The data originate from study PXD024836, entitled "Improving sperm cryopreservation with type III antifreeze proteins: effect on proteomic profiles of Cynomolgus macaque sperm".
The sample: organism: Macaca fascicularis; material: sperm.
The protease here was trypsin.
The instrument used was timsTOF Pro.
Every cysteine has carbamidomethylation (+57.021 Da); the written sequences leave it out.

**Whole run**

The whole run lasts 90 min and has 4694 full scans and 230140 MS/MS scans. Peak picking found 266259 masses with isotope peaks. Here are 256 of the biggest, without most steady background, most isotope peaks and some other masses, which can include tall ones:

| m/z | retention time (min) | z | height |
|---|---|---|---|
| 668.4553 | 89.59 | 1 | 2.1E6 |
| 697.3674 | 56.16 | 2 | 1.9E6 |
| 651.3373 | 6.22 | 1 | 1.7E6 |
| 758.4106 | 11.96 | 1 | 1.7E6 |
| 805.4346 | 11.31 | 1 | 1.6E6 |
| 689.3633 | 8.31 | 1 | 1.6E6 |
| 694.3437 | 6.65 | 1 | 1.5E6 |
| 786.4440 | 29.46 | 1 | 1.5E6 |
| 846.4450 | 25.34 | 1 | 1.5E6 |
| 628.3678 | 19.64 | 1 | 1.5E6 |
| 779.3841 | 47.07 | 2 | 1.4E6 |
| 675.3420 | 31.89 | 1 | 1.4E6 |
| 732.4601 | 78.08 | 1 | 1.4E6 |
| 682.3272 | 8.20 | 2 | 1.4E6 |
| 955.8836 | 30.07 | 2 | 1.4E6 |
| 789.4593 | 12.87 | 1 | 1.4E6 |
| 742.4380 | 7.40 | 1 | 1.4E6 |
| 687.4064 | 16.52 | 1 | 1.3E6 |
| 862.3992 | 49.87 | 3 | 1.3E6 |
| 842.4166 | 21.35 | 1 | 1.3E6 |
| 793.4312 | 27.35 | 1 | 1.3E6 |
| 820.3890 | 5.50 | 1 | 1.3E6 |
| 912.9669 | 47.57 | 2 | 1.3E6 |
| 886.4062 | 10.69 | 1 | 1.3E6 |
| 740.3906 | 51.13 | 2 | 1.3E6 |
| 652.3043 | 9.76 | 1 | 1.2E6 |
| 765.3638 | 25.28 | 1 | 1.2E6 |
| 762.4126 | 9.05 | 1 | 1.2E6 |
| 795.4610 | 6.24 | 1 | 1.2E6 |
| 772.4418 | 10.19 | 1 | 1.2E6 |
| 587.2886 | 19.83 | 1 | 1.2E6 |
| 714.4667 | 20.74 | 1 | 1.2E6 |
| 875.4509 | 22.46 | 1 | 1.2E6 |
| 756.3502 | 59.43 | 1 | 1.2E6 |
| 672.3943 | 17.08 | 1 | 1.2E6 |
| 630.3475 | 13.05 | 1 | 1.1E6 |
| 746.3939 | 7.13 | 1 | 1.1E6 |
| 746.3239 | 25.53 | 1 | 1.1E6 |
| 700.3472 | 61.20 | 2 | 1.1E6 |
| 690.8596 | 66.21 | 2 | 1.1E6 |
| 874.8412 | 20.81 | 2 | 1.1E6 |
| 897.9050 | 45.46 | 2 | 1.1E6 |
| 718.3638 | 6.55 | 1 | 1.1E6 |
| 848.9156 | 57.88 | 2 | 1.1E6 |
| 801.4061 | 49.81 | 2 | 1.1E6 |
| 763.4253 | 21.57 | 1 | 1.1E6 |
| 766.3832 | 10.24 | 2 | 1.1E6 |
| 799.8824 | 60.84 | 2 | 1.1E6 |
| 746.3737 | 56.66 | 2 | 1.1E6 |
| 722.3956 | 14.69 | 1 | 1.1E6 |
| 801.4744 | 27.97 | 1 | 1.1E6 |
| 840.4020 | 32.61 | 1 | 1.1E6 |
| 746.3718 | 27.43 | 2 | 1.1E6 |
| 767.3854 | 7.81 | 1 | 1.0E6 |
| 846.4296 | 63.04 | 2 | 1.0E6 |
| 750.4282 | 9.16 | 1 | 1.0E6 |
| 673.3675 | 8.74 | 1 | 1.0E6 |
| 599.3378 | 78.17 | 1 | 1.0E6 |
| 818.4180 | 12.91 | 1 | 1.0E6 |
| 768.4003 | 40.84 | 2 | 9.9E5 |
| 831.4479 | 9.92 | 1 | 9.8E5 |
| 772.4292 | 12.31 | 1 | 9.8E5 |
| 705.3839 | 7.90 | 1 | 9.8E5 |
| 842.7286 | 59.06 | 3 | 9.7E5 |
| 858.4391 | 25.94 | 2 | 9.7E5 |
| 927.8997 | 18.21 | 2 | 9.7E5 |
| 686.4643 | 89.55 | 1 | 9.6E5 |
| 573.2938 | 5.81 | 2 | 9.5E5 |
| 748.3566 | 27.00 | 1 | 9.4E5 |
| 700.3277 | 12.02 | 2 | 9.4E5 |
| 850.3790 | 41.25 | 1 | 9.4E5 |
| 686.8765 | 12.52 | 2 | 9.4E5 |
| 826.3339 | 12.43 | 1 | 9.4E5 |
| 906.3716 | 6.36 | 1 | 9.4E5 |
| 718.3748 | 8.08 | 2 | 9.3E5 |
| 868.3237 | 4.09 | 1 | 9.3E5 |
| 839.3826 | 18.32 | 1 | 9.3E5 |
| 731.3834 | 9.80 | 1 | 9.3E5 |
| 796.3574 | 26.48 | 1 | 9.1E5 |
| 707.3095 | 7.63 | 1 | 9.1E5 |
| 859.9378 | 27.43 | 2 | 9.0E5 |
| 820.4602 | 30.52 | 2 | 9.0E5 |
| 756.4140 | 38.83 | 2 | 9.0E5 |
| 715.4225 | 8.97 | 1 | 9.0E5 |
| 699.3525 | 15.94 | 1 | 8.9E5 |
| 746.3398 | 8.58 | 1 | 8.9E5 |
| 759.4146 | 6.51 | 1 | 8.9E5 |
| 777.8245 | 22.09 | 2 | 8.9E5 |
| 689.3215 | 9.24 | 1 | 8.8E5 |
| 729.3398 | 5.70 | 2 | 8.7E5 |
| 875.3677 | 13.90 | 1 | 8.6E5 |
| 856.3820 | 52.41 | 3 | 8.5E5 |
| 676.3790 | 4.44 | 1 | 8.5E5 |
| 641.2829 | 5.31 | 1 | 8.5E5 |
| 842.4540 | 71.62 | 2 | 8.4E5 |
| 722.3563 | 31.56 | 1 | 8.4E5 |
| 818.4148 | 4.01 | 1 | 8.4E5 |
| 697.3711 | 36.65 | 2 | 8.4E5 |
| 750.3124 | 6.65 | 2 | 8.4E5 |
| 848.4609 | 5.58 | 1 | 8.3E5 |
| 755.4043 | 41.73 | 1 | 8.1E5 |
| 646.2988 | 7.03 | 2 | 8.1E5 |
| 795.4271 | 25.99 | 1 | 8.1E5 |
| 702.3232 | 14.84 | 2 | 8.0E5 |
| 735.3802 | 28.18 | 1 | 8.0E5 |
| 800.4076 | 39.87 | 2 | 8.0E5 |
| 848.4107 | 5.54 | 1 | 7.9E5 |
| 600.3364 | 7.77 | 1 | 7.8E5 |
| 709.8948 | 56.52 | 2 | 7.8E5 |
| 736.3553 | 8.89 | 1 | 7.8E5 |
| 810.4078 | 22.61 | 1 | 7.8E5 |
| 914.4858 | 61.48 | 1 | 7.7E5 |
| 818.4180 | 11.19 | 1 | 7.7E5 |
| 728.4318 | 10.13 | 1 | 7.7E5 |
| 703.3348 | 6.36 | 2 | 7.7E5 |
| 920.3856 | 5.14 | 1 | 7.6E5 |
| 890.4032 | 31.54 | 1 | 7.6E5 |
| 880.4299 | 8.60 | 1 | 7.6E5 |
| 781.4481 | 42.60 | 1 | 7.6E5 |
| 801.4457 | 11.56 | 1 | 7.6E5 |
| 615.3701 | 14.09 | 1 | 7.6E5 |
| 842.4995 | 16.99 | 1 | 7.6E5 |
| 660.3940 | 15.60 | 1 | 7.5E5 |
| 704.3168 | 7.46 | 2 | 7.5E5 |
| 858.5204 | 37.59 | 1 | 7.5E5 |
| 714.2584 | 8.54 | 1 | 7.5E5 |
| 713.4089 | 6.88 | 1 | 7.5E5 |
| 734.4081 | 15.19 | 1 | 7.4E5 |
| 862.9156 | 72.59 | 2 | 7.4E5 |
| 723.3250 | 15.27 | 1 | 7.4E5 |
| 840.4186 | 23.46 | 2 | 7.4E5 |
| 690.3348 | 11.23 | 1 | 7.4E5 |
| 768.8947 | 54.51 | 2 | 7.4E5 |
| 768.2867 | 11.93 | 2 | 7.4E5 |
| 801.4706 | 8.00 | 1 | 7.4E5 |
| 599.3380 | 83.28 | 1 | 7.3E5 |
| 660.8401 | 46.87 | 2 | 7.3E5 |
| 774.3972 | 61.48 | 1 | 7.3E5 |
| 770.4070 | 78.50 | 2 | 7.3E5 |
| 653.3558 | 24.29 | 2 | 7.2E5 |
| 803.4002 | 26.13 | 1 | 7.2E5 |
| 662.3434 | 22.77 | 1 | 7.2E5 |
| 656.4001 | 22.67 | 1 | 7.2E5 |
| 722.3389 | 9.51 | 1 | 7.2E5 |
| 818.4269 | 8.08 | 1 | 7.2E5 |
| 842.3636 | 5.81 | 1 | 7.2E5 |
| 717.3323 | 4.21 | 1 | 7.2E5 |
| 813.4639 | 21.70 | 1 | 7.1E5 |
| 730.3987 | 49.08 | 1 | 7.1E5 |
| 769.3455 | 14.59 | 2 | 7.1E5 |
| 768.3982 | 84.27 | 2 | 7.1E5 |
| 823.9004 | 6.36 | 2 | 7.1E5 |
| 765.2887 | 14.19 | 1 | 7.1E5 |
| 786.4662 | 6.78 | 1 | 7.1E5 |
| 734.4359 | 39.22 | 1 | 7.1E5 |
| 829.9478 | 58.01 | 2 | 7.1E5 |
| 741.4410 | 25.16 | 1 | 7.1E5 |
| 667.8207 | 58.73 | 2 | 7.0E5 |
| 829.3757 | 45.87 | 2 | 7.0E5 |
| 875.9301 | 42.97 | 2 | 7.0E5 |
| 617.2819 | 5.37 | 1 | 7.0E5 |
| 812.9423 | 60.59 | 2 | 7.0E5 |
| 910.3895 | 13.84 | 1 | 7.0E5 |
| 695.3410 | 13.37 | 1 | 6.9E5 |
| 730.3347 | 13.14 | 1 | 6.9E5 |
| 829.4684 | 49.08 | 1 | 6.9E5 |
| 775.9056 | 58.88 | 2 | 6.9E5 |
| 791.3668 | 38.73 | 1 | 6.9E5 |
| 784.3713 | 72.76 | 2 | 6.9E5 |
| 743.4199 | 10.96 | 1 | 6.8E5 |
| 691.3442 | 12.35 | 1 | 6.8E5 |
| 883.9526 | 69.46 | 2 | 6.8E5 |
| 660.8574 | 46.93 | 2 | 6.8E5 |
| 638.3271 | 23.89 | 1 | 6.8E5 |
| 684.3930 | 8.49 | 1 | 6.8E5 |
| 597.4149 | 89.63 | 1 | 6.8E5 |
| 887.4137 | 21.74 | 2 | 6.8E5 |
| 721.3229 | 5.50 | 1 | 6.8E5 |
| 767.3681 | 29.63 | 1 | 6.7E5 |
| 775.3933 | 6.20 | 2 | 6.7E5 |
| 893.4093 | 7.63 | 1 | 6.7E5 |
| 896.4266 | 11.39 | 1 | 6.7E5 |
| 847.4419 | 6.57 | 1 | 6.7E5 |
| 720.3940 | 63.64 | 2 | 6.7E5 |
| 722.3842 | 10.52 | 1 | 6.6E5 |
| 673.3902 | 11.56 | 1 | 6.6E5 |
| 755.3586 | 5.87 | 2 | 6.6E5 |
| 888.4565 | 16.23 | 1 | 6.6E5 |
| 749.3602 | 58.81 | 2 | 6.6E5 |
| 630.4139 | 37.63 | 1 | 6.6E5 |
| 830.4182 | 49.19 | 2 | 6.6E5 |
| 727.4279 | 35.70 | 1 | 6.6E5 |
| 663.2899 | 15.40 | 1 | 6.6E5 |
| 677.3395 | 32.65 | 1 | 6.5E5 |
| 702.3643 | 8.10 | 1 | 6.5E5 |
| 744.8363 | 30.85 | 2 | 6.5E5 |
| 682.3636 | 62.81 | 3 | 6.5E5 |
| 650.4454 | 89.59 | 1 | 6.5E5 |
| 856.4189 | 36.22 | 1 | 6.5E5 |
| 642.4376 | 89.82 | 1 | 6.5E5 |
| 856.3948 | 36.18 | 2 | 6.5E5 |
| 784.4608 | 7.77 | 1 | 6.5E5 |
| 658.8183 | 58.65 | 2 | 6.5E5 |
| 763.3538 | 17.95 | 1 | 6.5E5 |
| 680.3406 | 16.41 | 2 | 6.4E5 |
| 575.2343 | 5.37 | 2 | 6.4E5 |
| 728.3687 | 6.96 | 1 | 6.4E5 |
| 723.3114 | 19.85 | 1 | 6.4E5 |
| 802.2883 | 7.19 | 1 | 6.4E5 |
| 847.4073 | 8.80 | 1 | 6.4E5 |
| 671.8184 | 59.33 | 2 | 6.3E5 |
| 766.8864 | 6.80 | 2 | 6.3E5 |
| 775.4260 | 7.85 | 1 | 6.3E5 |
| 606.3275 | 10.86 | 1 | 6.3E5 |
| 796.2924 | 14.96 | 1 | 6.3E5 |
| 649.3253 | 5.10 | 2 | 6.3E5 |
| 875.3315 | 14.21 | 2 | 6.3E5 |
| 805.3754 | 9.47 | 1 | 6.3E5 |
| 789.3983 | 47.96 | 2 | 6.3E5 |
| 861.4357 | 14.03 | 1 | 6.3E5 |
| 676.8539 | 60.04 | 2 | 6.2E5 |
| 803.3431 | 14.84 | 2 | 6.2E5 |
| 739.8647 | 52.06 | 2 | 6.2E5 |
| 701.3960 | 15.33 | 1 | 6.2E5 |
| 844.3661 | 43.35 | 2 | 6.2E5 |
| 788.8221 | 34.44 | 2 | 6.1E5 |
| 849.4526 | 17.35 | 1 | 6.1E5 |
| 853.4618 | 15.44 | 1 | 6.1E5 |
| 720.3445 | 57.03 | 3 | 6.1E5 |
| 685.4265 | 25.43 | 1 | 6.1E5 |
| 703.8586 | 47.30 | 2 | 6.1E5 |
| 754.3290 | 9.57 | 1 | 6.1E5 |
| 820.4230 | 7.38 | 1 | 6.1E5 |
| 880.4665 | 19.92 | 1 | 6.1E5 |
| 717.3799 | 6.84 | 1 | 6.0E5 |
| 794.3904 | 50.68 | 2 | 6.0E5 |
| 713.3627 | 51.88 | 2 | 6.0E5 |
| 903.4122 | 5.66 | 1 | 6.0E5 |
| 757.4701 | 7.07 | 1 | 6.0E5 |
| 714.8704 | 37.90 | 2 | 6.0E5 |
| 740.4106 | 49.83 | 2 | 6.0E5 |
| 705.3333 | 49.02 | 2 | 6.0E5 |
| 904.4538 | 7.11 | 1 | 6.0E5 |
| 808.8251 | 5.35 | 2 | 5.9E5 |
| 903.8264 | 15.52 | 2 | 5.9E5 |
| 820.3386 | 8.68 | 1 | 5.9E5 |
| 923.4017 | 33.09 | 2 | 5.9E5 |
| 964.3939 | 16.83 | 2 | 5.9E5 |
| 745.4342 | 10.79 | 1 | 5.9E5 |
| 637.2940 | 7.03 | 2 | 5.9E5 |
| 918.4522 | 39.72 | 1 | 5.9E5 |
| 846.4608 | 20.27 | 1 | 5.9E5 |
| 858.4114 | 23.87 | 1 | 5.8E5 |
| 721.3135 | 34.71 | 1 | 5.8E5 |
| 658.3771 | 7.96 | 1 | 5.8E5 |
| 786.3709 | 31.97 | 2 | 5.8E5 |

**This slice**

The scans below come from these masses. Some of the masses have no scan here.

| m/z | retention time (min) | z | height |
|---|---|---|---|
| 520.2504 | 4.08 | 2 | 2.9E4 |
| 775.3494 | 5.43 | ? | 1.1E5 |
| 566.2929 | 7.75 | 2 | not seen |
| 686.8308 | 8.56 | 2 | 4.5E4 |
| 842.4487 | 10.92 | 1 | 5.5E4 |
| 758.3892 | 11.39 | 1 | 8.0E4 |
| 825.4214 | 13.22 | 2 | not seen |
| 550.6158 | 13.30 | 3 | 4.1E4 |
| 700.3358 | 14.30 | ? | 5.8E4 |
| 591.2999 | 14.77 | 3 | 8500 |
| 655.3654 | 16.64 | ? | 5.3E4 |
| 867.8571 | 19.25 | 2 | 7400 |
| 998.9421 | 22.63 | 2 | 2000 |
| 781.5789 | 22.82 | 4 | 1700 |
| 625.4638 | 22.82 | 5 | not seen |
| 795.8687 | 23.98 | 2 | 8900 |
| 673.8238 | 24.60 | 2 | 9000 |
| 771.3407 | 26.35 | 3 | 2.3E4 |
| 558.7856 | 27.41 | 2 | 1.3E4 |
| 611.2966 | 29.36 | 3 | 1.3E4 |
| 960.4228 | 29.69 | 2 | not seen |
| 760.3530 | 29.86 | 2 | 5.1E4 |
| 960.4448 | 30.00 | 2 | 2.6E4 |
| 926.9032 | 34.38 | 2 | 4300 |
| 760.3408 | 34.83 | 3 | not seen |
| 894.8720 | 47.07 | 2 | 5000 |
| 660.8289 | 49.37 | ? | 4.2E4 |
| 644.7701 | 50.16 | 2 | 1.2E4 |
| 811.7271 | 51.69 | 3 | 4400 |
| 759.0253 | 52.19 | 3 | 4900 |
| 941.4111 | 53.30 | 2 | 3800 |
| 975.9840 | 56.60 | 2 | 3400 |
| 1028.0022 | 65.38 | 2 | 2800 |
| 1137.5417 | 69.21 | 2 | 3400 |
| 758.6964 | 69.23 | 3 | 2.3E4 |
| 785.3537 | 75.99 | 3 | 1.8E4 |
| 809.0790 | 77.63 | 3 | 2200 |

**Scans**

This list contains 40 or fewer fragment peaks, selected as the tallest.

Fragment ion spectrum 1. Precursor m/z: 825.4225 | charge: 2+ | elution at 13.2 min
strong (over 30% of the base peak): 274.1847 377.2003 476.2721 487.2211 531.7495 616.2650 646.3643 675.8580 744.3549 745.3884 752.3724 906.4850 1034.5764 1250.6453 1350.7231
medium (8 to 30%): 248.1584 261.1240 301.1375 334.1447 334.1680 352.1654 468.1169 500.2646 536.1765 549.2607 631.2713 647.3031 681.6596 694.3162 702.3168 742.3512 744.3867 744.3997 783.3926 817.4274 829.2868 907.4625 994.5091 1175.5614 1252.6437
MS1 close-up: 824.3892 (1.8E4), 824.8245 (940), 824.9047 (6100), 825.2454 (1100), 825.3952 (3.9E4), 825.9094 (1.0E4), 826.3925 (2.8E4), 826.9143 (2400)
Labelled peaks:
m/z 248.1584: y2
m/z 377.2003: y3
m/z 476.2721: y4
m/z 487.2211: b4
m/z 616.2650: b5
m/z 646.3643: y6
m/z 744.3549: b6
m/z 752.3724: b13^2+
m/z 906.4850: y8
m/z 1034.5764: y9
m/z 1250.6453: y11
Top candidate: YHVSEKPYGIVETK
Reliability: 0.98

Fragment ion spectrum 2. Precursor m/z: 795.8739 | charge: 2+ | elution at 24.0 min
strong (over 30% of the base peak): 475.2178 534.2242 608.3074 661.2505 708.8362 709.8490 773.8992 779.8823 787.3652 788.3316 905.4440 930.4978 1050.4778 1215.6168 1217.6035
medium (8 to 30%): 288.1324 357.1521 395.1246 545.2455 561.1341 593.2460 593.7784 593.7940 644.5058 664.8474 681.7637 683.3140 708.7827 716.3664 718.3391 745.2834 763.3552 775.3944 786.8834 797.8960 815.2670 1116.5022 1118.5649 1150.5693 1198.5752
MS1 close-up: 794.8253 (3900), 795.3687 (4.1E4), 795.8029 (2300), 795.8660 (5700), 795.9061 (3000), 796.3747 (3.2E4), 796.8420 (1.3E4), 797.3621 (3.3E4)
Labelled peaks:
m/z 475.2178: y4
m/z 661.2505: b6
m/z 708.8362: b13^2+
m/z 786.8834: precursor-H2O^2+
m/z 787.3652: precursor-NH3^2+
m/z 930.4978: y8
m/z 1116.5022: b10
m/z 1150.5693: y10
Top candidate: SSHEGYTQIIANDR
Reliability: 0.50
Alternative assignments: something unlisted - 0.50

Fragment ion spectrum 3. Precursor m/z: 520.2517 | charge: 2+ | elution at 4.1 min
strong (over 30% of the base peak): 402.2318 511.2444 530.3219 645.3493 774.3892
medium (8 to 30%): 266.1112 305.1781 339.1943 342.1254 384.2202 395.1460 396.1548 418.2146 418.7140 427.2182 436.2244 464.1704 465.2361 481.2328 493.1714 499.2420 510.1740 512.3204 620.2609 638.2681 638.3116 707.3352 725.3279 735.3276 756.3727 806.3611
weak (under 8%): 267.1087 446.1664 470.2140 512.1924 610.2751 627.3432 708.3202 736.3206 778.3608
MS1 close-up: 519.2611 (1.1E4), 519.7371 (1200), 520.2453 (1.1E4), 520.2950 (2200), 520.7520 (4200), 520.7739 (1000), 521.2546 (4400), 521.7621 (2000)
Labelled peaks:
m/z 266.1112: b3
m/z 305.1781: y3
m/z 342.1254: PED internal
m/z 384.2202: y4-H2O
m/z 395.1460: b4
m/z 402.2318: y4
m/z 427.2182: y8-H2O^2+
m/z 436.2244: y8^2+
m/z 510.1740: b5
m/z 511.2444: precursor-H2O^2+
m/z 512.3204: y5-H2O
m/z 530.3219: y5
m/z 610.2751: a6
m/z 620.2609: b6-H2O
m/z 627.3432: y6-H2O
m/z 638.2681: b6
m/z 645.3493: y6
m/z 735.3276: b7
m/z 756.3727: y7-H2O
m/z 774.3892: y7
m/z 778.3608: a8
m/z 806.3611: b8
Top candidate: [Gln->pyro-Glu]-QGPEDKPASK
Reliability: 0.99

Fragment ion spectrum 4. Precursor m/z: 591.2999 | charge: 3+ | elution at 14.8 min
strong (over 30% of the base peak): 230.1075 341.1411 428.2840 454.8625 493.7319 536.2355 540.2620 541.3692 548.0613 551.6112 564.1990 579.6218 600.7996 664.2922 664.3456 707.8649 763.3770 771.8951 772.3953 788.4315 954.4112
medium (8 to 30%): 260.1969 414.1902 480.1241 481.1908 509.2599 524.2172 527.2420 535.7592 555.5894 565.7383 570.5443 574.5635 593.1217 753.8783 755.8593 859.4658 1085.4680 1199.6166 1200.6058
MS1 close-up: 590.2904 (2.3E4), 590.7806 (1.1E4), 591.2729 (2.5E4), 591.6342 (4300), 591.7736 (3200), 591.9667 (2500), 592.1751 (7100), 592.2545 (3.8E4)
Labelled peaks:
m/z 260.1969: y2
m/z 341.1411: b3-NH3
m/z 428.2840: y4
m/z 527.2420: b10-H2O^2+
m/z 541.3692: y5
m/z 664.2922: b12-NH3^2+
m/z 664.3456: y12^2+
m/z 707.8649: y13^2+
m/z 763.3770: y14-NH3^2+
m/z 771.8951: y14^2+
m/z 788.4315: y7
m/z 859.4658: y8
m/z 1199.6166: y11
Top candidate: TQQSKPQDASCLPALK
Reliability: 0.99

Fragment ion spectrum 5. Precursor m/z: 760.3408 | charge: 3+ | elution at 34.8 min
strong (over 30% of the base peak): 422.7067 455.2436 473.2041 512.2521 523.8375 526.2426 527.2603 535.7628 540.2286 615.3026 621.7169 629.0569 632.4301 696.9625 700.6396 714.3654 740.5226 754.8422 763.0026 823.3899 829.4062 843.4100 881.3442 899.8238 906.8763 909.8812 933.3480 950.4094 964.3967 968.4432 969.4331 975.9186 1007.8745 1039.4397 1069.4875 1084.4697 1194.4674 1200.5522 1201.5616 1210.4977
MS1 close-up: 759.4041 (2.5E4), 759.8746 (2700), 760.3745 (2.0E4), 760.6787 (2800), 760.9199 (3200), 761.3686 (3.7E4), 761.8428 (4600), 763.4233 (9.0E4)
Labelled peaks:
m/z 526.2426: b9-H2O^2+
m/z 540.2286: y9^2+
m/z 714.3654: b6
m/z 843.4100: b7
m/z 909.8812: y15-H2O^2+
m/z 950.4094: y8-H2O
m/z 968.4432: y8
m/z 1069.4875: b9
m/z 1200.5522: b10
m/z 1210.4977: y10
Top candidate: LDTLRDEPEMQ[Ammonia-loss]PTYEMAEK
Reliability: 0.40
Alternative assignments: something unlisted - 0.60

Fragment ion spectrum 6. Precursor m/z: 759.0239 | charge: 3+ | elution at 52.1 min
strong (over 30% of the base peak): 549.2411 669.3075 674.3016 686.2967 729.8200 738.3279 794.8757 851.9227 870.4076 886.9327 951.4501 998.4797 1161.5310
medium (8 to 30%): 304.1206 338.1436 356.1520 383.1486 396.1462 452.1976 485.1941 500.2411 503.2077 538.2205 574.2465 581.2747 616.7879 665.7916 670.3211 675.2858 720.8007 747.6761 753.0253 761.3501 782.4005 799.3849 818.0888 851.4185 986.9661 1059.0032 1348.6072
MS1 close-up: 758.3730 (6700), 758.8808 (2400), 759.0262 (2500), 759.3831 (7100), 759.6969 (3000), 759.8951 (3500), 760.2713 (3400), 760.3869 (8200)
Labelled peaks:
m/z 356.1520: b5-H2O
m/z 485.1941: b6-H2O
m/z 503.2077: b6
m/z 549.2411: y4
m/z 574.2465: b7
m/z 581.2747: y9^2+
m/z 616.7879: y10^2+
m/z 665.7916: y11-NH3^2+
m/z 669.3075: b8-H2O
m/z 674.3016: y11^2+
m/z 686.2967: y5
m/z 729.8200: y12-NH3^2+
m/z 738.3279: y12^2+
m/z 753.0253: precursor-H2O^3+
m/z 782.4005: b9-H2O
m/z 794.8757: y13^2+
m/z 799.3849: y6
m/z 851.4185: y14^2+
m/z 870.4076: y7
m/z 886.9327: y15^2+
m/z 951.4501: y16^2+
m/z 986.9661: y17^2+
m/z 998.4797: y8
m/z 1059.0032: y19^2+
m/z 1161.5310: y9
Top candidate: GTGSAEALLQN[Deamidated]AYQAIHNEMR
Reliability: 0.90
Alternative assignments: GTGSAEALLQ[Deamidated]NAYQAIHNEMR - 0.05
Same sequence; the site is what is uncertain.

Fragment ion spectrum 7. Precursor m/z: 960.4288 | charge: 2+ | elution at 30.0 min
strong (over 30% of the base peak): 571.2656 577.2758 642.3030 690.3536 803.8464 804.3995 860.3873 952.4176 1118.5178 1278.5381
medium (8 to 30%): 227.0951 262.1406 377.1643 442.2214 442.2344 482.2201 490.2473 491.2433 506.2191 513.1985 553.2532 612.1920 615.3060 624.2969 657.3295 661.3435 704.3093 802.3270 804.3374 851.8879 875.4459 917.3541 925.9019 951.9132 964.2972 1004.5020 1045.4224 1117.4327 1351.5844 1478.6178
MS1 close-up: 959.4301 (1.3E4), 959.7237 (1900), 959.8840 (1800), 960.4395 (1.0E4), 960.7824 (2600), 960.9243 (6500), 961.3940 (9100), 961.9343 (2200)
Labelled peaks:
m/z 262.1406: y2
m/z 377.1643: y3
m/z 442.2214: LQEA internal
m/z 442.2344: b4
m/z 490.2473: y4
m/z 553.2532: b5-H2O
m/z 571.2656: b5
m/z 577.2758: y5
m/z 624.2969: b6-H2O
m/z 642.3030: b6
m/z 690.3536: y6
m/z 802.3270: b7
m/z 803.8464: y14^2+
m/z 804.3995: y7
m/z 851.8879: y15-NH3^2+
m/z 860.3873: y15^2+
m/z 875.4459: y8
m/z 917.3541: b8
m/z 951.9132: precursor-NH3^2+
m/z 1045.4224: b9
m/z 1118.5178: y10
m/z 1278.5381: y11
m/z 1478.6178: y13
Top candidate: AELQEACDQANLSLDDK
Reliability: 0.99

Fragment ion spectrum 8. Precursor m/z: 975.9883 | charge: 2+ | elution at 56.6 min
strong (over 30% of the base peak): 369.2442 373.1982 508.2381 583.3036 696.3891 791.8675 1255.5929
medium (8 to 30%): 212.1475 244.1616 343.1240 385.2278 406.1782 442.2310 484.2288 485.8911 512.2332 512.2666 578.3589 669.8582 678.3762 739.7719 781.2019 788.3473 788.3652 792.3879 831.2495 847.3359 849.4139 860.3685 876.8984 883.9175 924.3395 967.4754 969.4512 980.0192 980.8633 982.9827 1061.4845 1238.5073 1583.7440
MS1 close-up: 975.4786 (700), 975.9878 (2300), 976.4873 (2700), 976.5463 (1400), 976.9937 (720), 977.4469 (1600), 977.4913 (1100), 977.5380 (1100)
Labelled peaks: no assignments
Top candidate: unknown

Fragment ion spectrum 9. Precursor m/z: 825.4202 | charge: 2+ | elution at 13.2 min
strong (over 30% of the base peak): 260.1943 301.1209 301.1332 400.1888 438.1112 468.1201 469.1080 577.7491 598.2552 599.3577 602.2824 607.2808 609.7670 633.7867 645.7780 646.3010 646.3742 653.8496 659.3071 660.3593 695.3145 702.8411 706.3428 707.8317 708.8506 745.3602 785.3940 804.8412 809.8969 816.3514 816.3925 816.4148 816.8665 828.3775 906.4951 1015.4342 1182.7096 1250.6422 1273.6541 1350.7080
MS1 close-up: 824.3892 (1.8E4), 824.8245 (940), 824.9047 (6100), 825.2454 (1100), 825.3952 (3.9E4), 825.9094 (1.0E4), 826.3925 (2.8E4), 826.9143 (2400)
Same precursor as scan 1 and at about the same time. Shared peaks include scan 1's y6, y8 and y11.
Labelled peaks:
m/z 301.1332: b2
m/z 598.2552: b5-H2O
m/z 646.3742: y6
m/z 816.4148: precursor-H2O^2+
m/z 906.4951: y8
m/z 1250.6422: y11
m/z 1273.6541: b11
Top candidate: YHVSEKPYGIVETK
Reliability: 0.90

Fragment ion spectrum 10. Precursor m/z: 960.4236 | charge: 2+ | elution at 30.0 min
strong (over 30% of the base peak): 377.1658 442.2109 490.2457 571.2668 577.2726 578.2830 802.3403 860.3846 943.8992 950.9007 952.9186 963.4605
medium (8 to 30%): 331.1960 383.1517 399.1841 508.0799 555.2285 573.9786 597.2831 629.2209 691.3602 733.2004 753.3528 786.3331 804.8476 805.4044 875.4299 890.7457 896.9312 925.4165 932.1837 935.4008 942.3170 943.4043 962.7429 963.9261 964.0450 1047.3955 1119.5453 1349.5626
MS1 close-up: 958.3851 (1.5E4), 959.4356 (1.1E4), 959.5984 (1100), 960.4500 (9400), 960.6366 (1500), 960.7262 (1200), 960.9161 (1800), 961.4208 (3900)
The same precursor as scan 7 and at about the same time. Shared peaks include scan 7's b5, b7, y3, y4, y5, y8 and y15^2+.
Labelled peaks:
m/z 377.1658: y3
m/z 490.2457: y4
m/z 571.2668: b5
m/z 577.2726: y5
m/z 802.3403: b7
m/z 860.3846: y15^2+
m/z 875.4299: y8
m/z 1349.5626: y12
Top candidate: AELQEACDQANLSLDDK
Reliability: 0.90

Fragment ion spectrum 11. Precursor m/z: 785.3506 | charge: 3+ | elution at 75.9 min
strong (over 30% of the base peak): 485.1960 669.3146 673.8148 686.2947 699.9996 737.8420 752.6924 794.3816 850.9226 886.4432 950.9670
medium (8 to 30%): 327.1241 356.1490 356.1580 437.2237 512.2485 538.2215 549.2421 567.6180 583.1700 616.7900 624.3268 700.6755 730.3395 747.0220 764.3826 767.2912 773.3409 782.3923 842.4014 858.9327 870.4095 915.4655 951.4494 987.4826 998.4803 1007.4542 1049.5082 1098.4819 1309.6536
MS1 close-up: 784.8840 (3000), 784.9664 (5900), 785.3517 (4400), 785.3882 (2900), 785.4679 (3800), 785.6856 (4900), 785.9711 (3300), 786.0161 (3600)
Against scan 6, the neutral mass is about 78.98 Da heavier. Recurring here: that scan's y4, y5, y7, y8 and y10^2+. Shifted by that mass, divided by the ion's charge: that scan's y19^2+ to 1098.4819.
Labelled peaks:
m/z 356.1580: b5-H3PO4
m/z 485.1960: b6-H3PO4
m/z 549.2421: y4
m/z 583.1700: b6
m/z 616.7900: y10^2+
m/z 669.3146: b8-H3PO4
m/z 673.8148: y11^2+
m/z 686.2947: y5
m/z 737.8420: y12^2+
m/z 752.6924: precursor-H3PO4^3+
m/z 767.2912: b8
m/z 782.3923: b9-H3PO4
m/z 794.3816: y13^2+
m/z 842.4014: y14-NH3^2+
m/z 850.9226: y14^2+
m/z 870.4095: y7
m/z 886.4432: y15^2+
m/z 950.9670: y16^2+
m/z 998.4803: y8
m/z 1049.5082: y19-H3PO4^2+
m/z 1098.4819: y19^2+
Top candidate: GTGS[Phospho]AEALLQNAYQAIHNEMR
Reliability: 0.80
Alternative assignments: GT[Phospho]GSAEALLQNAYQAIHNEMR - 0.10
Same sequence; the site is what is uncertain.

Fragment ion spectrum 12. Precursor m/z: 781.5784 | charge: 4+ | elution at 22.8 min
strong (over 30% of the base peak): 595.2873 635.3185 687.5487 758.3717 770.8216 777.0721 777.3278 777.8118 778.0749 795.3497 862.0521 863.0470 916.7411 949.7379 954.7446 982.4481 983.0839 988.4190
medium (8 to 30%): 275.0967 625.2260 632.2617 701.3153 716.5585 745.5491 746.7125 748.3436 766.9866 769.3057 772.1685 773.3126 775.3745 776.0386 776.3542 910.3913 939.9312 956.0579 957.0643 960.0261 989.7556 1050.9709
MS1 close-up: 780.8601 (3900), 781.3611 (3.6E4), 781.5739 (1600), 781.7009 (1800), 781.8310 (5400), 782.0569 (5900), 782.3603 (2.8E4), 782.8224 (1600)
Labelled peaks:
m/z 687.5487: y22^4+
m/z 769.3057: y12^2+
m/z 777.0721: precursor-H2O^4+
m/z 777.3278: precursor-NH3^4+
m/z 862.0521: y21^3+
m/z 954.7446: y23^3+
m/z 982.4481: y16^2+
m/z 988.4190: y24^3+
m/z 1050.9709: y17^2+
Top candidate: CTDYSCVHHSILLYDCRPEESCHGK
Reliability: 0.60
Alternative assignments: something unlisted - 0.40

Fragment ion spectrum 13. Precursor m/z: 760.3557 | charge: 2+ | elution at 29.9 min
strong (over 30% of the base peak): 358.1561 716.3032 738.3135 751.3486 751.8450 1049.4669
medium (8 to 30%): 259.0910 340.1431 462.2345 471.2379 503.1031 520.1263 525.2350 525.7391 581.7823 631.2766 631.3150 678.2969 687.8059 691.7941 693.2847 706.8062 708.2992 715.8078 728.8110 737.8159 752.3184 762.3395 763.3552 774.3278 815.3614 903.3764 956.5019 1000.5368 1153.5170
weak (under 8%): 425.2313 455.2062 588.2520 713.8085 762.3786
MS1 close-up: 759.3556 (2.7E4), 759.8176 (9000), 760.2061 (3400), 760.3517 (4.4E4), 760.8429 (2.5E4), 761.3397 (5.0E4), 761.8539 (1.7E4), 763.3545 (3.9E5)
Labelled peaks:
m/z 259.0910: b2
m/z 340.1431: b3-H2O
m/z 358.1561: b3
m/z 462.2345: y3
m/z 471.2379: b4
m/z 525.2350: y8^2+
m/z 525.7391: y8^2+ iso1
m/z 581.7823: y9^2+
m/z 631.3150: y10^2+
m/z 678.2969: y5
m/z 751.3486: precursor-H2O^2+
m/z 751.8450: precursor-NH3^2+
m/z 774.3278: PHHSEW internal
m/z 815.3614: y6
m/z 1049.4669: y8
Top candidate: EEVIPHHSEWEK
Reliability: 0.99

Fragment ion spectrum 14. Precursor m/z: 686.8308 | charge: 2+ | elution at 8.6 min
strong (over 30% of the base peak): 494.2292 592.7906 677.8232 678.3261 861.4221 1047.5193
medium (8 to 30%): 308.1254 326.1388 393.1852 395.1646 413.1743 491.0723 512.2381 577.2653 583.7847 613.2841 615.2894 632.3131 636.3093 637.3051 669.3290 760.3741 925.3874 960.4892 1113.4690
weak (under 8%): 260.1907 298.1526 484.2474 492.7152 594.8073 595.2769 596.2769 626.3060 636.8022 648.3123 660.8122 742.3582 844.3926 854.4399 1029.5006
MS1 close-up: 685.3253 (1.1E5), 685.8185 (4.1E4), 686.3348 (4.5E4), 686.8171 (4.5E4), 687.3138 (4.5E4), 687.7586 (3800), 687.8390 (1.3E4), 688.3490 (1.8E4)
Labelled peaks:
m/z 260.1907: y2
m/z 298.1526: a3
m/z 326.1388: b3
m/z 395.1646: b4-H2O
m/z 413.1743: b4
m/z 484.2474: a5
m/z 492.7152: b9^2+
m/z 494.2292: b5-H2O
m/z 512.2381: b5
m/z 583.7847: y10-H2O^2+
m/z 592.7906: y10^2+
m/z 595.2769: b6-H2O
m/z 613.2841: b6
m/z 615.2894: y5-NH3
m/z 632.3131: y5
m/z 636.3093: y11^2+
m/z 677.8232: precursor-H2O^2+
m/z 678.3261: precursor-NH3^2+
m/z 742.3582: y6-H2O
m/z 760.3741: y6
m/z 844.3926: y7-NH3
m/z 861.4221: y7
m/z 960.4892: y8
m/z 1029.5006: y9-H2O
m/z 1047.5193: y9
m/z 1113.4690: b10
Top candidate: TSHSVTQNEELK
Reliability: 0.99

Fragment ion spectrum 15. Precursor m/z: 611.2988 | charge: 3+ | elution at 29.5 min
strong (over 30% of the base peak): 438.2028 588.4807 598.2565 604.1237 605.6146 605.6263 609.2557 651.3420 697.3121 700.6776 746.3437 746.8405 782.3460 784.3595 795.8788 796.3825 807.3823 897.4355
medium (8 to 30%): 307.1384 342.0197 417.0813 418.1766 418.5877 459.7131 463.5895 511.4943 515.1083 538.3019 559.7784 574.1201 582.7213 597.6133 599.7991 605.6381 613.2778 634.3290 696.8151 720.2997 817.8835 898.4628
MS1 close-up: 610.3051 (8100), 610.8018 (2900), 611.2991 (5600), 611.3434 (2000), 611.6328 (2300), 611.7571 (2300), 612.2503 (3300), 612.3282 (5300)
Labelled peaks:
m/z 307.1384: y2
m/z 418.1766: y3-NH3
m/z 459.7131: b8-NH3^2+
m/z 559.7784: b10-NH3^2+
m/z 598.2565: y4
m/z 605.6263: precursor-NH3^3+
m/z 651.3420: b6-H2O
m/z 696.8151: y11^2+
m/z 746.3437: y12^2+
m/z 746.8405: y12^2+ iso1
m/z 784.3595: y6
m/z 795.8788: y13^2+
m/z 897.4355: y7
Top candidate: QLVVDNHEISVYQCK
Reliability: 0.99

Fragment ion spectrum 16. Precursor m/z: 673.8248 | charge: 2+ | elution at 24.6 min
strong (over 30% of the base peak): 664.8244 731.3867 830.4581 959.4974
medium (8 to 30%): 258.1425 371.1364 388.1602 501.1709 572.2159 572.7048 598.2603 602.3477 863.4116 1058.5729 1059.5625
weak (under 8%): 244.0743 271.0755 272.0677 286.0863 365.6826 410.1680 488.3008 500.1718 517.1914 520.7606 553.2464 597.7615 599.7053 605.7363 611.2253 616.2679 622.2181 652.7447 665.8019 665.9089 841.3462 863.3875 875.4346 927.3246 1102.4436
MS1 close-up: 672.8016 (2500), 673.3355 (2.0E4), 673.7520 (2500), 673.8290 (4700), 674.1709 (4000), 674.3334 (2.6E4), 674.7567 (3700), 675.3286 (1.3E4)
Labelled peaks:
m/z 258.1425: y2-H2O
m/z 272.0677: b2-NH3
m/z 371.1364: b3-NH3
m/z 388.1602: b3
m/z 488.3008: y4
m/z 500.1718: b4-NH3
m/z 598.2603: b5-H2O
m/z 602.3477: y5
m/z 616.2679: b5
m/z 664.8244: precursor-H2O^2+
m/z 731.3867: y6
m/z 830.4581: y7
m/z 841.3462: b7-H2O
m/z 959.4974: y8
m/z 1058.5729: y9
Top candidate: QCVEVENIVEK
Reliability: 0.99

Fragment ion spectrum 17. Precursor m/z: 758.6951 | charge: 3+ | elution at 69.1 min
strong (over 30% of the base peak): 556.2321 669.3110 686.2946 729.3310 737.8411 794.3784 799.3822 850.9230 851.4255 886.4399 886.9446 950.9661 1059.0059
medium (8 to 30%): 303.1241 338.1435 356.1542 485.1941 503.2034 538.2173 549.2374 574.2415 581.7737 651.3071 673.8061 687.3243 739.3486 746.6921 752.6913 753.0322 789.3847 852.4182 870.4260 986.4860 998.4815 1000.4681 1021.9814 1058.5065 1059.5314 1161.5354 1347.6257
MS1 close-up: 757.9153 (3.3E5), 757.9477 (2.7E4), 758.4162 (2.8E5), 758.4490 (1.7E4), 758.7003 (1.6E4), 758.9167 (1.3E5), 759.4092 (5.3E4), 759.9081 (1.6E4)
Against scan 6, the neutral mass is about 0.99 Da lighter. Recurring here: scan 6's b6, b7, y4, y5, y6, y7, y8 and y9. Shifted by that mass, divided by the ion's charge: scan 6's y11^2+ to 673.8061, y12^2+ to 737.8411, y13^2+ to 794.3784, y14^2+ to 850.9230, y15^2+ to 886.4399.
Labelled peaks:
m/z 303.1241: b4
m/z 356.1542: b5-H2O
m/z 485.1941: b6-H2O
m/z 503.2034: b6
m/z 549.2374: y4
m/z 556.2321: b7-H2O
m/z 574.2415: b7
m/z 669.3110: b8-H2O
m/z 673.8061: y11^2+
m/z 686.2946: y5
m/z 687.3243: b8
m/z 729.3310: y12-NH3^2+
m/z 737.8411: y12^2+
m/z 752.6913: precursor-H2O^3+
m/z 753.0322: precursor-NH3^3+
m/z 794.3784: y13^2+
m/z 799.3822: y6
m/z 850.9230: y14^2+
m/z 851.4255: y14^2+ iso1
m/z 852.4182: y7-H2O
m/z 870.4260: y7
m/z 886.4399: y15^2+
m/z 886.9446: y15^2+ iso1
m/z 950.9661: y16^2+
m/z 986.4860: y17^2+
m/z 998.4815: y8
m/z 1058.5065: y19^2+
m/z 1059.0059: y19^2+ iso1
m/z 1161.5354: y9
Top candidate: GTGSAEALLQNAYQAIHNEMR
Reliability: 0.99

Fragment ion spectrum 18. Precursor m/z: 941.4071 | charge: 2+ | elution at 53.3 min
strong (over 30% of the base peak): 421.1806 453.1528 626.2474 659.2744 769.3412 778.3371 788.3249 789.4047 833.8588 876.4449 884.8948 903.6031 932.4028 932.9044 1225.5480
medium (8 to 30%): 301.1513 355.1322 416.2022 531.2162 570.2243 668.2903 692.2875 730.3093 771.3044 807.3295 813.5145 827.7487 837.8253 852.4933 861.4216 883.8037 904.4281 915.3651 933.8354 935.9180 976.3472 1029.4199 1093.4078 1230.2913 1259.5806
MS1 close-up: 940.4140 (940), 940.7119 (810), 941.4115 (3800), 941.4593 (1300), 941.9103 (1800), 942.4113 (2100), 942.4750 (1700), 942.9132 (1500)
Labelled peaks:
m/z 531.2162: b4
m/z 570.2243: b5-H2O
m/z 659.2744: b6
m/z 769.3412: y14^2+
m/z 788.3249: b7-H2O
m/z 789.4047: y7
m/z 833.8588: y15^2+
m/z 904.4281: y8
m/z 932.4028: precursor-H2O^2+
m/z 932.9044: precursor-NH3^2+
m/z 1093.4078: b10
Top candidate: NTEWGAFGDDGSLEDIR
Reliability: 0.75
Alternative assignments: something unlisted - 0.25

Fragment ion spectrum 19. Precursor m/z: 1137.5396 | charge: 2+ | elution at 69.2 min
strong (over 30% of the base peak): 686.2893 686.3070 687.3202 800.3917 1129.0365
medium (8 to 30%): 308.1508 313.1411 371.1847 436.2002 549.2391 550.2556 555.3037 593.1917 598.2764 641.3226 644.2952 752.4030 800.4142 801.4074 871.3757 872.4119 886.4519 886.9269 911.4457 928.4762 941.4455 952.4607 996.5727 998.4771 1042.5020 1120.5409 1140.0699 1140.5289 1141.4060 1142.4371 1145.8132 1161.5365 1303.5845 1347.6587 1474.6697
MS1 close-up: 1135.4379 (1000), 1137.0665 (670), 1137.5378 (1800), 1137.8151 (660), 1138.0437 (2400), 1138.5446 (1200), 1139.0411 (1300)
The same neutral mass as scan 17, in a different charge state and at about the same time. Shared peaks include that scan's b8, y4, y5, y8, y9 and y15^2+.
Labelled peaks:
m/z 549.2391: y4
m/z 686.3070: y5
m/z 687.3202: b8
m/z 800.4142: b9
m/z 886.4519: y15^2+
m/z 911.4457: b10-NH3
m/z 928.4762: b10
m/z 998.4771: y8
m/z 1042.5020: b11
m/z 1129.0365: precursor-NH3^2+
m/z 1161.5365: y9
m/z 1474.6697: y12
Top candidate: GTGSAEALLQNAYQAIHNEMR
Reliability: 0.90

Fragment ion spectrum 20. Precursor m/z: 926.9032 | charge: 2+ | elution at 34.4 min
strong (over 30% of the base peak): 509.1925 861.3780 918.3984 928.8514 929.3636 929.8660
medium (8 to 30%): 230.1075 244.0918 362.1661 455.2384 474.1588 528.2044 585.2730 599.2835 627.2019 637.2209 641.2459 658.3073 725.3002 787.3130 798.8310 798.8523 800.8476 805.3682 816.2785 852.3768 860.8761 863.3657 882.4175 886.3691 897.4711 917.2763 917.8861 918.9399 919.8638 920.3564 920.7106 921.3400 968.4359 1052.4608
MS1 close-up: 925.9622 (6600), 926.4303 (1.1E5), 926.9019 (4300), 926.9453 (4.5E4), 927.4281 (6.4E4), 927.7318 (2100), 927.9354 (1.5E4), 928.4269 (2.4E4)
Labelled peaks:
m/z 244.0918: y2-NH3
m/z 362.1661: y3
m/z 455.2384: b4
m/z 509.1925: y4
m/z 599.2835: b11^2+
m/z 852.3768: b15-NH3^2+
m/z 860.8761: b15^2+
m/z 861.3780: b15^2+ iso1
m/z 917.8861: precursor-H2O^2+
m/z 918.3984: precursor-NH3^2+
m/z 968.4359: b9
Top candidate: FHLGEPEASTQFM[Oxidation]TQN
Reliability: 0.75
Alternative assignments: something unlisted - 0.25

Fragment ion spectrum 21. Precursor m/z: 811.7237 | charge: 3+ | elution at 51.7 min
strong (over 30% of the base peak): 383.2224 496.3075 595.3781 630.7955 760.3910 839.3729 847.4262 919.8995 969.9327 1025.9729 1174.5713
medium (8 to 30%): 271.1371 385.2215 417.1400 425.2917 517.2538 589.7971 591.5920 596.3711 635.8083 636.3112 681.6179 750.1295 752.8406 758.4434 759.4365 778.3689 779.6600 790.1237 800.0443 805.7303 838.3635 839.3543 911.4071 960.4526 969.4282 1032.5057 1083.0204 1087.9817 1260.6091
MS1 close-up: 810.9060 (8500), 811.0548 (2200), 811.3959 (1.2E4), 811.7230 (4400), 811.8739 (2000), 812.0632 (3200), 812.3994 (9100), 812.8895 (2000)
Labelled peaks:
m/z 383.2224: b4
m/z 496.3075: b5
m/z 595.3781: b6
m/z 630.7955: y11^2+
m/z 758.4434: b7
m/z 760.3910: y6
m/z 805.7303: precursor-H2O^3+
m/z 838.3635: y15^2+
m/z 847.4262: y7
m/z 919.8995: y16^2+
m/z 969.4282: y17^2+
m/z 1025.9729: y18^2+
m/z 1032.5057: y9
m/z 1260.6091: y11
Top candidate: TPALIVYGDQDPMGQSSFEHLK
Reliability: 0.90

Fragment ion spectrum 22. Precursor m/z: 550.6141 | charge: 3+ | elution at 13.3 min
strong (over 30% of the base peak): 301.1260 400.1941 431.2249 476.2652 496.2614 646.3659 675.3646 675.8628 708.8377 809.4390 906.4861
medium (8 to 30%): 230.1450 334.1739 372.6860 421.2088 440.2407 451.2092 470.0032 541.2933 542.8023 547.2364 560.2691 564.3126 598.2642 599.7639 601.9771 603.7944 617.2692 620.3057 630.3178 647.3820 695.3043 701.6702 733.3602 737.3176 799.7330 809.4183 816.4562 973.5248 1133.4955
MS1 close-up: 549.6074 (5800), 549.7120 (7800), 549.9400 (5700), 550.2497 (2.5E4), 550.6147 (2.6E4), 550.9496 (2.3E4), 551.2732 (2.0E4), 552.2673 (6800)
The same neutral mass as scan 9, at another charge and at about the same time. Shared peaks include that scan's b2, y6 and y8.
Labelled peaks:
m/z 230.1450: y2-H2O
m/z 301.1260: b2
m/z 334.1739: YGI internal
m/z 372.6860: b6^2+
m/z 400.1941: b3
m/z 421.2088: b7^2+
m/z 431.2249: PYGI internal
m/z 476.2652: y4
m/z 496.2614: y13^3+
m/z 598.2642: b5-H2O
m/z 646.3659: y6
m/z 675.3646: y12^2+
m/z 675.8628: y12^2+ iso1
m/z 809.4390: y7
m/z 906.4861: y8
Top candidate: YHVSEKPYGIVETK
Reliability: 0.90

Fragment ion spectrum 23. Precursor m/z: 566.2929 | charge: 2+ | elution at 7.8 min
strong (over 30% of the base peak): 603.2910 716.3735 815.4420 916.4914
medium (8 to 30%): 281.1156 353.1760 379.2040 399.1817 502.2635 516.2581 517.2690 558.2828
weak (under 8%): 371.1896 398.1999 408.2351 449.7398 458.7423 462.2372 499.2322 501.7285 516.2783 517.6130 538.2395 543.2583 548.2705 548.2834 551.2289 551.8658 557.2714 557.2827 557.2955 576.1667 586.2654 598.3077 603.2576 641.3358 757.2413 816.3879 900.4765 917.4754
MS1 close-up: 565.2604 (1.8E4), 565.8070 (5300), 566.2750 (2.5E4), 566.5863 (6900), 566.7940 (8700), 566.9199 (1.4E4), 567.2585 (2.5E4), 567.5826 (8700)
Labelled peaks:
m/z 379.2040: y3
m/z 398.1999: b4-H2O
m/z 399.1817: b4-NH3
m/z 449.7398: y8-H2O^2+
m/z 458.7423: y8^2+
m/z 499.2322: y4-NH3
m/z 502.2635: y9^2+
m/z 516.2581: y4
m/z 557.2827: precursor-H2O^2+
m/z 586.2654: y5-NH3
m/z 598.3077: b6-H2O
m/z 603.2910: y5
m/z 716.3735: y6
m/z 815.4420: y7
m/z 916.4914: y8
Top candidate: QSTVISHGFR
Reliability: 0.99

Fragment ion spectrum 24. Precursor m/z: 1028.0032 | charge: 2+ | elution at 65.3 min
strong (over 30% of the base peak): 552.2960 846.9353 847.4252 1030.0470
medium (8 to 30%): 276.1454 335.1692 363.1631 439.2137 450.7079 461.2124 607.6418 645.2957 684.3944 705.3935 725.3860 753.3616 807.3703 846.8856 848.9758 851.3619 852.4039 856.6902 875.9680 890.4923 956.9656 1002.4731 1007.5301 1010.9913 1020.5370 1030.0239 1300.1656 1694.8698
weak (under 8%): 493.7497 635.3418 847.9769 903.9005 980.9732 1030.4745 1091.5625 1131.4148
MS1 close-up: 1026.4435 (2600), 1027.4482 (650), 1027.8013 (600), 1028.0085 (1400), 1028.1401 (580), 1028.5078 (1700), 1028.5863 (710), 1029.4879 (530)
Labelled peaks:
m/z 335.1692: a4
m/z 363.1631: b4
m/z 439.2137: y3
m/z 552.2960: y4
m/z 846.9353: y14^2+
m/z 890.4923: y7
m/z 956.9656: y16^2+
Top candidate: AAGYPPFFADQPIQIYEK
Reliability: 0.85
Alternative assignments: something unlisted - 0.15

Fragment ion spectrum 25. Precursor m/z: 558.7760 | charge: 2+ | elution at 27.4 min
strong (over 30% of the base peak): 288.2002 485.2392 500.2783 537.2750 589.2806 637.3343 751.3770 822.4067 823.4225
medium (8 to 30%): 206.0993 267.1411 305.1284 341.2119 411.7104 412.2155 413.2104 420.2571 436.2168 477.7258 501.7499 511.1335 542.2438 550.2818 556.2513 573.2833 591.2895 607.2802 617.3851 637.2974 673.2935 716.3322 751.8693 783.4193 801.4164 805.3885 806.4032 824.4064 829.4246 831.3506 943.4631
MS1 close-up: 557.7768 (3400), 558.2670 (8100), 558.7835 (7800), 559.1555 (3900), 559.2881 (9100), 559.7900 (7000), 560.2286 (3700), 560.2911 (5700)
Labelled peaks:
m/z 288.2002: y2
m/z 411.7104: y7^2+
m/z 485.2392: y8^2+
m/z 500.2783: y4
m/z 637.3343: y5
m/z 751.3770: y6
m/z 805.3885: y7-NH3
m/z 822.4067: y7
Top candidate: FFANHPDLR
Reliability: 0.99

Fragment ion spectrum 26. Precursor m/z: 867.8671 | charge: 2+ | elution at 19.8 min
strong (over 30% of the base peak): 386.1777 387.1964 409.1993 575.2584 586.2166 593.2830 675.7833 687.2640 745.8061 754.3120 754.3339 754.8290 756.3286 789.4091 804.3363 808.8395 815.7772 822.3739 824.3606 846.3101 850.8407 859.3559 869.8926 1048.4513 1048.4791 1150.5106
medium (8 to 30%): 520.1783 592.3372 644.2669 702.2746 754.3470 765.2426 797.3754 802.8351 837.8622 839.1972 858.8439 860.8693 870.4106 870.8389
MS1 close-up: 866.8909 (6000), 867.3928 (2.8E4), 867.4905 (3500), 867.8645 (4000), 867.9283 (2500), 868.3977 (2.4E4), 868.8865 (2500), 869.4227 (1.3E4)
Labelled peaks:
m/z 386.1777: a3
m/z 575.2584: y9^2+
m/z 586.2166: b5
m/z 687.2640: b6
m/z 745.8061: y12-NH3^2+
m/z 754.3339: y12^2+
m/z 754.8290: y12^2+ iso1
m/z 802.8351: y13-NH3^2+
m/z 822.3739: y6
m/z 859.3559: precursor-NH3^2+
m/z 1048.4791: y8
Top candidate: [Acetyl]-ANWGDTPETEECRK
Reliability: 0.90

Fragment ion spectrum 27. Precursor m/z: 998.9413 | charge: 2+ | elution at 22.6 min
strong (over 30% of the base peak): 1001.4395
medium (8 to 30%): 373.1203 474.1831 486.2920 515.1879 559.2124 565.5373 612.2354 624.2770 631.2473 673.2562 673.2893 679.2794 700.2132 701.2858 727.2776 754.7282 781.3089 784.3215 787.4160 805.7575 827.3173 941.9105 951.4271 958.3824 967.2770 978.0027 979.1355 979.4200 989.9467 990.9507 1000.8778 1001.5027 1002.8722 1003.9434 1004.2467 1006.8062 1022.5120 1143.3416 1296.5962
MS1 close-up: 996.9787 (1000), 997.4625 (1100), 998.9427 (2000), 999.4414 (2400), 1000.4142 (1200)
Labelled peaks:
m/z 373.1203: b3
m/z 559.2124: b5
m/z 612.2354: b6-H2O
m/z 673.2893: a7
m/z 701.2858: b7
m/z 784.3215: b8-H2O
m/z 787.4160: y8
m/z 941.9105: y19-NH3^2+
m/z 958.3824: b10-H2O
m/z 989.9467: precursor-H2O^2+
m/z 1296.5962: y13
Top candidate: PCDVSAATSSAYAGGEGIQR
Reliability: 0.60
Alternative assignments: something unlisted - 0.40

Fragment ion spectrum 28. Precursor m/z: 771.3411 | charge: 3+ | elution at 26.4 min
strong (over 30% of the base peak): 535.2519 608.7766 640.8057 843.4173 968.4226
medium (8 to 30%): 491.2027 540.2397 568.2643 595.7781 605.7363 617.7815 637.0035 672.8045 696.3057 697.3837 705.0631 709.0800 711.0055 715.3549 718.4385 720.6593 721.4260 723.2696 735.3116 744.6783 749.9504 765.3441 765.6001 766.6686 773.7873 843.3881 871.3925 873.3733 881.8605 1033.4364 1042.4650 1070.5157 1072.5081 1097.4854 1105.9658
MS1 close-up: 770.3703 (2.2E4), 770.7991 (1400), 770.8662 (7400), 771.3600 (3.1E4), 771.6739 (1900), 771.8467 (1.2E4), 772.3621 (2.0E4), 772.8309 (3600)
Labelled peaks:
m/z 535.2519: b9^2+
m/z 540.2397: y9-NH3^2+
m/z 608.7766: b10^2+
m/z 672.8045: b11^2+
m/z 735.3116: y12^2+
m/z 765.3441: precursor-H2O^3+
m/z 843.4173: b7
m/z 871.3925: y7
m/z 968.4226: y8
m/z 1042.4650: y17^2+
Top candidate: LDTLRDEPEM[Oxidation]QPTYEMAEK
Reliability: 0.90

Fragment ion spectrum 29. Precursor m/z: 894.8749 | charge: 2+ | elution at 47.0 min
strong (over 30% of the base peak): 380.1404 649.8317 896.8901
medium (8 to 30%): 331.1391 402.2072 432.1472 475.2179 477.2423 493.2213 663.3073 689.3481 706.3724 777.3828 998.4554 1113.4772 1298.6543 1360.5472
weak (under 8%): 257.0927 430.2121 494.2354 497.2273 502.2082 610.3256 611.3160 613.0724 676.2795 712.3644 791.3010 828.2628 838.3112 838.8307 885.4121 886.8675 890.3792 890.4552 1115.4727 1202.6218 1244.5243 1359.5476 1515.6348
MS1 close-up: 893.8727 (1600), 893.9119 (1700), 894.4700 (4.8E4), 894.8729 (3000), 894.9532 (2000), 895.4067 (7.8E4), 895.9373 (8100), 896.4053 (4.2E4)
Labelled peaks:
m/z 331.1391: b3
m/z 430.2121: b4
m/z 477.2423: y4
m/z 663.3073: y6
m/z 676.2795: b6
m/z 791.3010: b7
m/z 998.4554: y9
m/z 1113.4772: y10
m/z 1244.5243: y11
m/z 1359.5476: y12
m/z 1515.6348: y14
Top candidate: LCGVDMDTSFAN[Deamidated]CGLK
Reliability: 0.95

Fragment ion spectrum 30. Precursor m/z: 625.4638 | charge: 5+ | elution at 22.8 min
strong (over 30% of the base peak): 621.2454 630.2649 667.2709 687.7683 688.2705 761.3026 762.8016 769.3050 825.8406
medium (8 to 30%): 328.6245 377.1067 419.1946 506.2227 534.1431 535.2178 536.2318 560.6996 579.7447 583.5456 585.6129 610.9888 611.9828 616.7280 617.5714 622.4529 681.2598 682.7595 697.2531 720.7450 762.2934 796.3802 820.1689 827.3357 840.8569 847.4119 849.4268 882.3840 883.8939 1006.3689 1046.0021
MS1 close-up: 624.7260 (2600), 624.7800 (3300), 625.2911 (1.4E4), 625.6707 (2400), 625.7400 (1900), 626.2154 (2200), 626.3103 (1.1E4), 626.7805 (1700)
Labelled peaks:
m/z 377.1067: b3
m/z 621.2454: y10-H2O^2+
m/z 630.2649: y10^2+
m/z 687.7683: y11^2+
m/z 688.2705: y11^2+ iso1
m/z 769.3050: y12^2+
m/z 825.8406: y13^2+
m/z 882.3840: y14^2+
Top candidate: CTDYSCVHHSILLYDCRPEESCHGK
Reliability: 0.90

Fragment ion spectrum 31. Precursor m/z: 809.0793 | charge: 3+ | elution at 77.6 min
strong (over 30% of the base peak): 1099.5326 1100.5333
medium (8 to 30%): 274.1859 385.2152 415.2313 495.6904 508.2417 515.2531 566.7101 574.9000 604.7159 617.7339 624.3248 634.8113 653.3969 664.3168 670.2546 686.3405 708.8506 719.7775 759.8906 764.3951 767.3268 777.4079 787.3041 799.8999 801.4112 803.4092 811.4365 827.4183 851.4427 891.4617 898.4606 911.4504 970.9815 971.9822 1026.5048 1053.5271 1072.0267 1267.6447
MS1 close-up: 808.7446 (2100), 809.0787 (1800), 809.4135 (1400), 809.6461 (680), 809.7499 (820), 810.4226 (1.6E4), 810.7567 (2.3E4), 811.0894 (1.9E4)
Labelled peaks:
m/z 274.1859: y2
m/z 764.3951: y12^2+
m/z 799.8999: y13^2+
m/z 970.9815: y16^2+
m/z 1026.5048: y17-H2O^2+
m/z 1099.5326: y19^2+
m/z 1267.6447: y10
Top candidate: LIGAEENVALFTEFFEKPDVR selected as M+1
Reliability: 0.75
Alternative assignments: something unlisted - 0.25

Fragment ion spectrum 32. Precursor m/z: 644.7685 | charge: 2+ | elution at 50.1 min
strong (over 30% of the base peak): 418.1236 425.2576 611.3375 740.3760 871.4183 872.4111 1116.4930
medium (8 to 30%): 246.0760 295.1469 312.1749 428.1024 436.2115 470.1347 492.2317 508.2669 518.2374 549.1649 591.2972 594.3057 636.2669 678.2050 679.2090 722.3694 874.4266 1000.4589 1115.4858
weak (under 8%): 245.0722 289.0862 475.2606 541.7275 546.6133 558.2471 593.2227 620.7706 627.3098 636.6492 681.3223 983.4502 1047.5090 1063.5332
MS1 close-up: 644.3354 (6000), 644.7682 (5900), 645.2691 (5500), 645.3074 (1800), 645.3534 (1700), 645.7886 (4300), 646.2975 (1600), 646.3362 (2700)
Labelled peaks:
m/z 289.0862: b2
m/z 295.1469: y2-NH3
m/z 312.1749: y2
m/z 418.1236: b3
m/z 425.2576: y3
m/z 436.2115: y6^2+
m/z 549.1649: b4
m/z 558.2471: y8^2+
m/z 594.3057: y4-NH3
m/z 611.3375: y4
m/z 678.2050: b5
m/z 722.3694: y5-H2O
m/z 740.3760: y5
m/z 871.4183: y6
m/z 1000.4589: y7
m/z 1115.4858: y8
Top candidate: [Acetyl]-MDEMEWIHR
Reliability: 0.99

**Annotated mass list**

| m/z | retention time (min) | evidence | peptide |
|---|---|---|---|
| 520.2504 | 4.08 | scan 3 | [Gln->pyro-Glu]-QGPEDKPASK |
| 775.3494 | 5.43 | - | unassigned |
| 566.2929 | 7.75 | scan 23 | QSTVISHGFR |
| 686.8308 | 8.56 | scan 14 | TSHSVTQNEELK |
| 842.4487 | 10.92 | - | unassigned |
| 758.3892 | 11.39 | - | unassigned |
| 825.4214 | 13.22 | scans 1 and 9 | YHVSEKPYGIVETK |
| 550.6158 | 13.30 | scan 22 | YHVSEKPYGIVETK |
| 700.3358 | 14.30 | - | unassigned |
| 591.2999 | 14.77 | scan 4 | TQQSKPQDASCLPALK |
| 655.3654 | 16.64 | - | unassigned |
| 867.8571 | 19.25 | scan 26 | [Acetyl]-ANWGDTPETEECRK |
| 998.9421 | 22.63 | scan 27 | PCDVSAATSSAYAGGEGIQR (uncertain) |
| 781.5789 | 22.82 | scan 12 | CTDYSCVHHSILLYDCRPEESCHGK (uncertain) |
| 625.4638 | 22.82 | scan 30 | CTDYSCVHHSILLYDCRPEESCHGK |
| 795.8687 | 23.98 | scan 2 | SSHEGYTQIIANDR (uncertain) |
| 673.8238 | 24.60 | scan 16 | QCVEVENIVEK |
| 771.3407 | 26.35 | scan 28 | LDTLRDEPEM[Oxidation]QPTYEMAEK |
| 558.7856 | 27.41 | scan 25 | FFANHPDLR |
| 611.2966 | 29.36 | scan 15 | QLVVDNHEISVYQCK |
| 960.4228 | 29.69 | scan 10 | AELQEACDQANLSLDDK |
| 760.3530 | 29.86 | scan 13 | EEVIPHHSEWEK |
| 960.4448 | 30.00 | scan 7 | AELQEACDQANLSLDDK |
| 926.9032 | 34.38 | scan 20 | FHLGEPEASTQFM[Oxidation]TQN (uncertain) |
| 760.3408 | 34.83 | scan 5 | LDTLRDEPEMQ[Ammonia-loss]PTYEMAEK (only a guess) |
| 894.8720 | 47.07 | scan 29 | LCGVDMDTSFAN[Deamidated]CGLK |
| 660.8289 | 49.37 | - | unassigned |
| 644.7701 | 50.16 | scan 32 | [Acetyl]-MDEMEWIHR |
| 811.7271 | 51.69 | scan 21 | TPALIVYGDQDPMGQSSFEHLK |
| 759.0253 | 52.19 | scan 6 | GTGSAEALLQN[Deamidated]AYQAIHNEMR (site uncertain) |
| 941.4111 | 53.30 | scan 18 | NTEWGAFGDDGSLEDIR (uncertain) |
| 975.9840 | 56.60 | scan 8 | unassigned |
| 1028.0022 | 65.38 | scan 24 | AAGYPPFFADQPIQIYEK |
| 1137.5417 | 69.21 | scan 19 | GTGSAEALLQNAYQAIHNEMR |
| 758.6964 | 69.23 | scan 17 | GTGSAEALLQNAYQAIHNEMR |
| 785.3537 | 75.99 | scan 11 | GTGS[Phospho]AEALLQNAYQAIHNEMR (site uncertain) |
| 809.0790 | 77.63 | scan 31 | LIGAEENVALFTEFFEKPDVR selected as M+1 (uncertain) |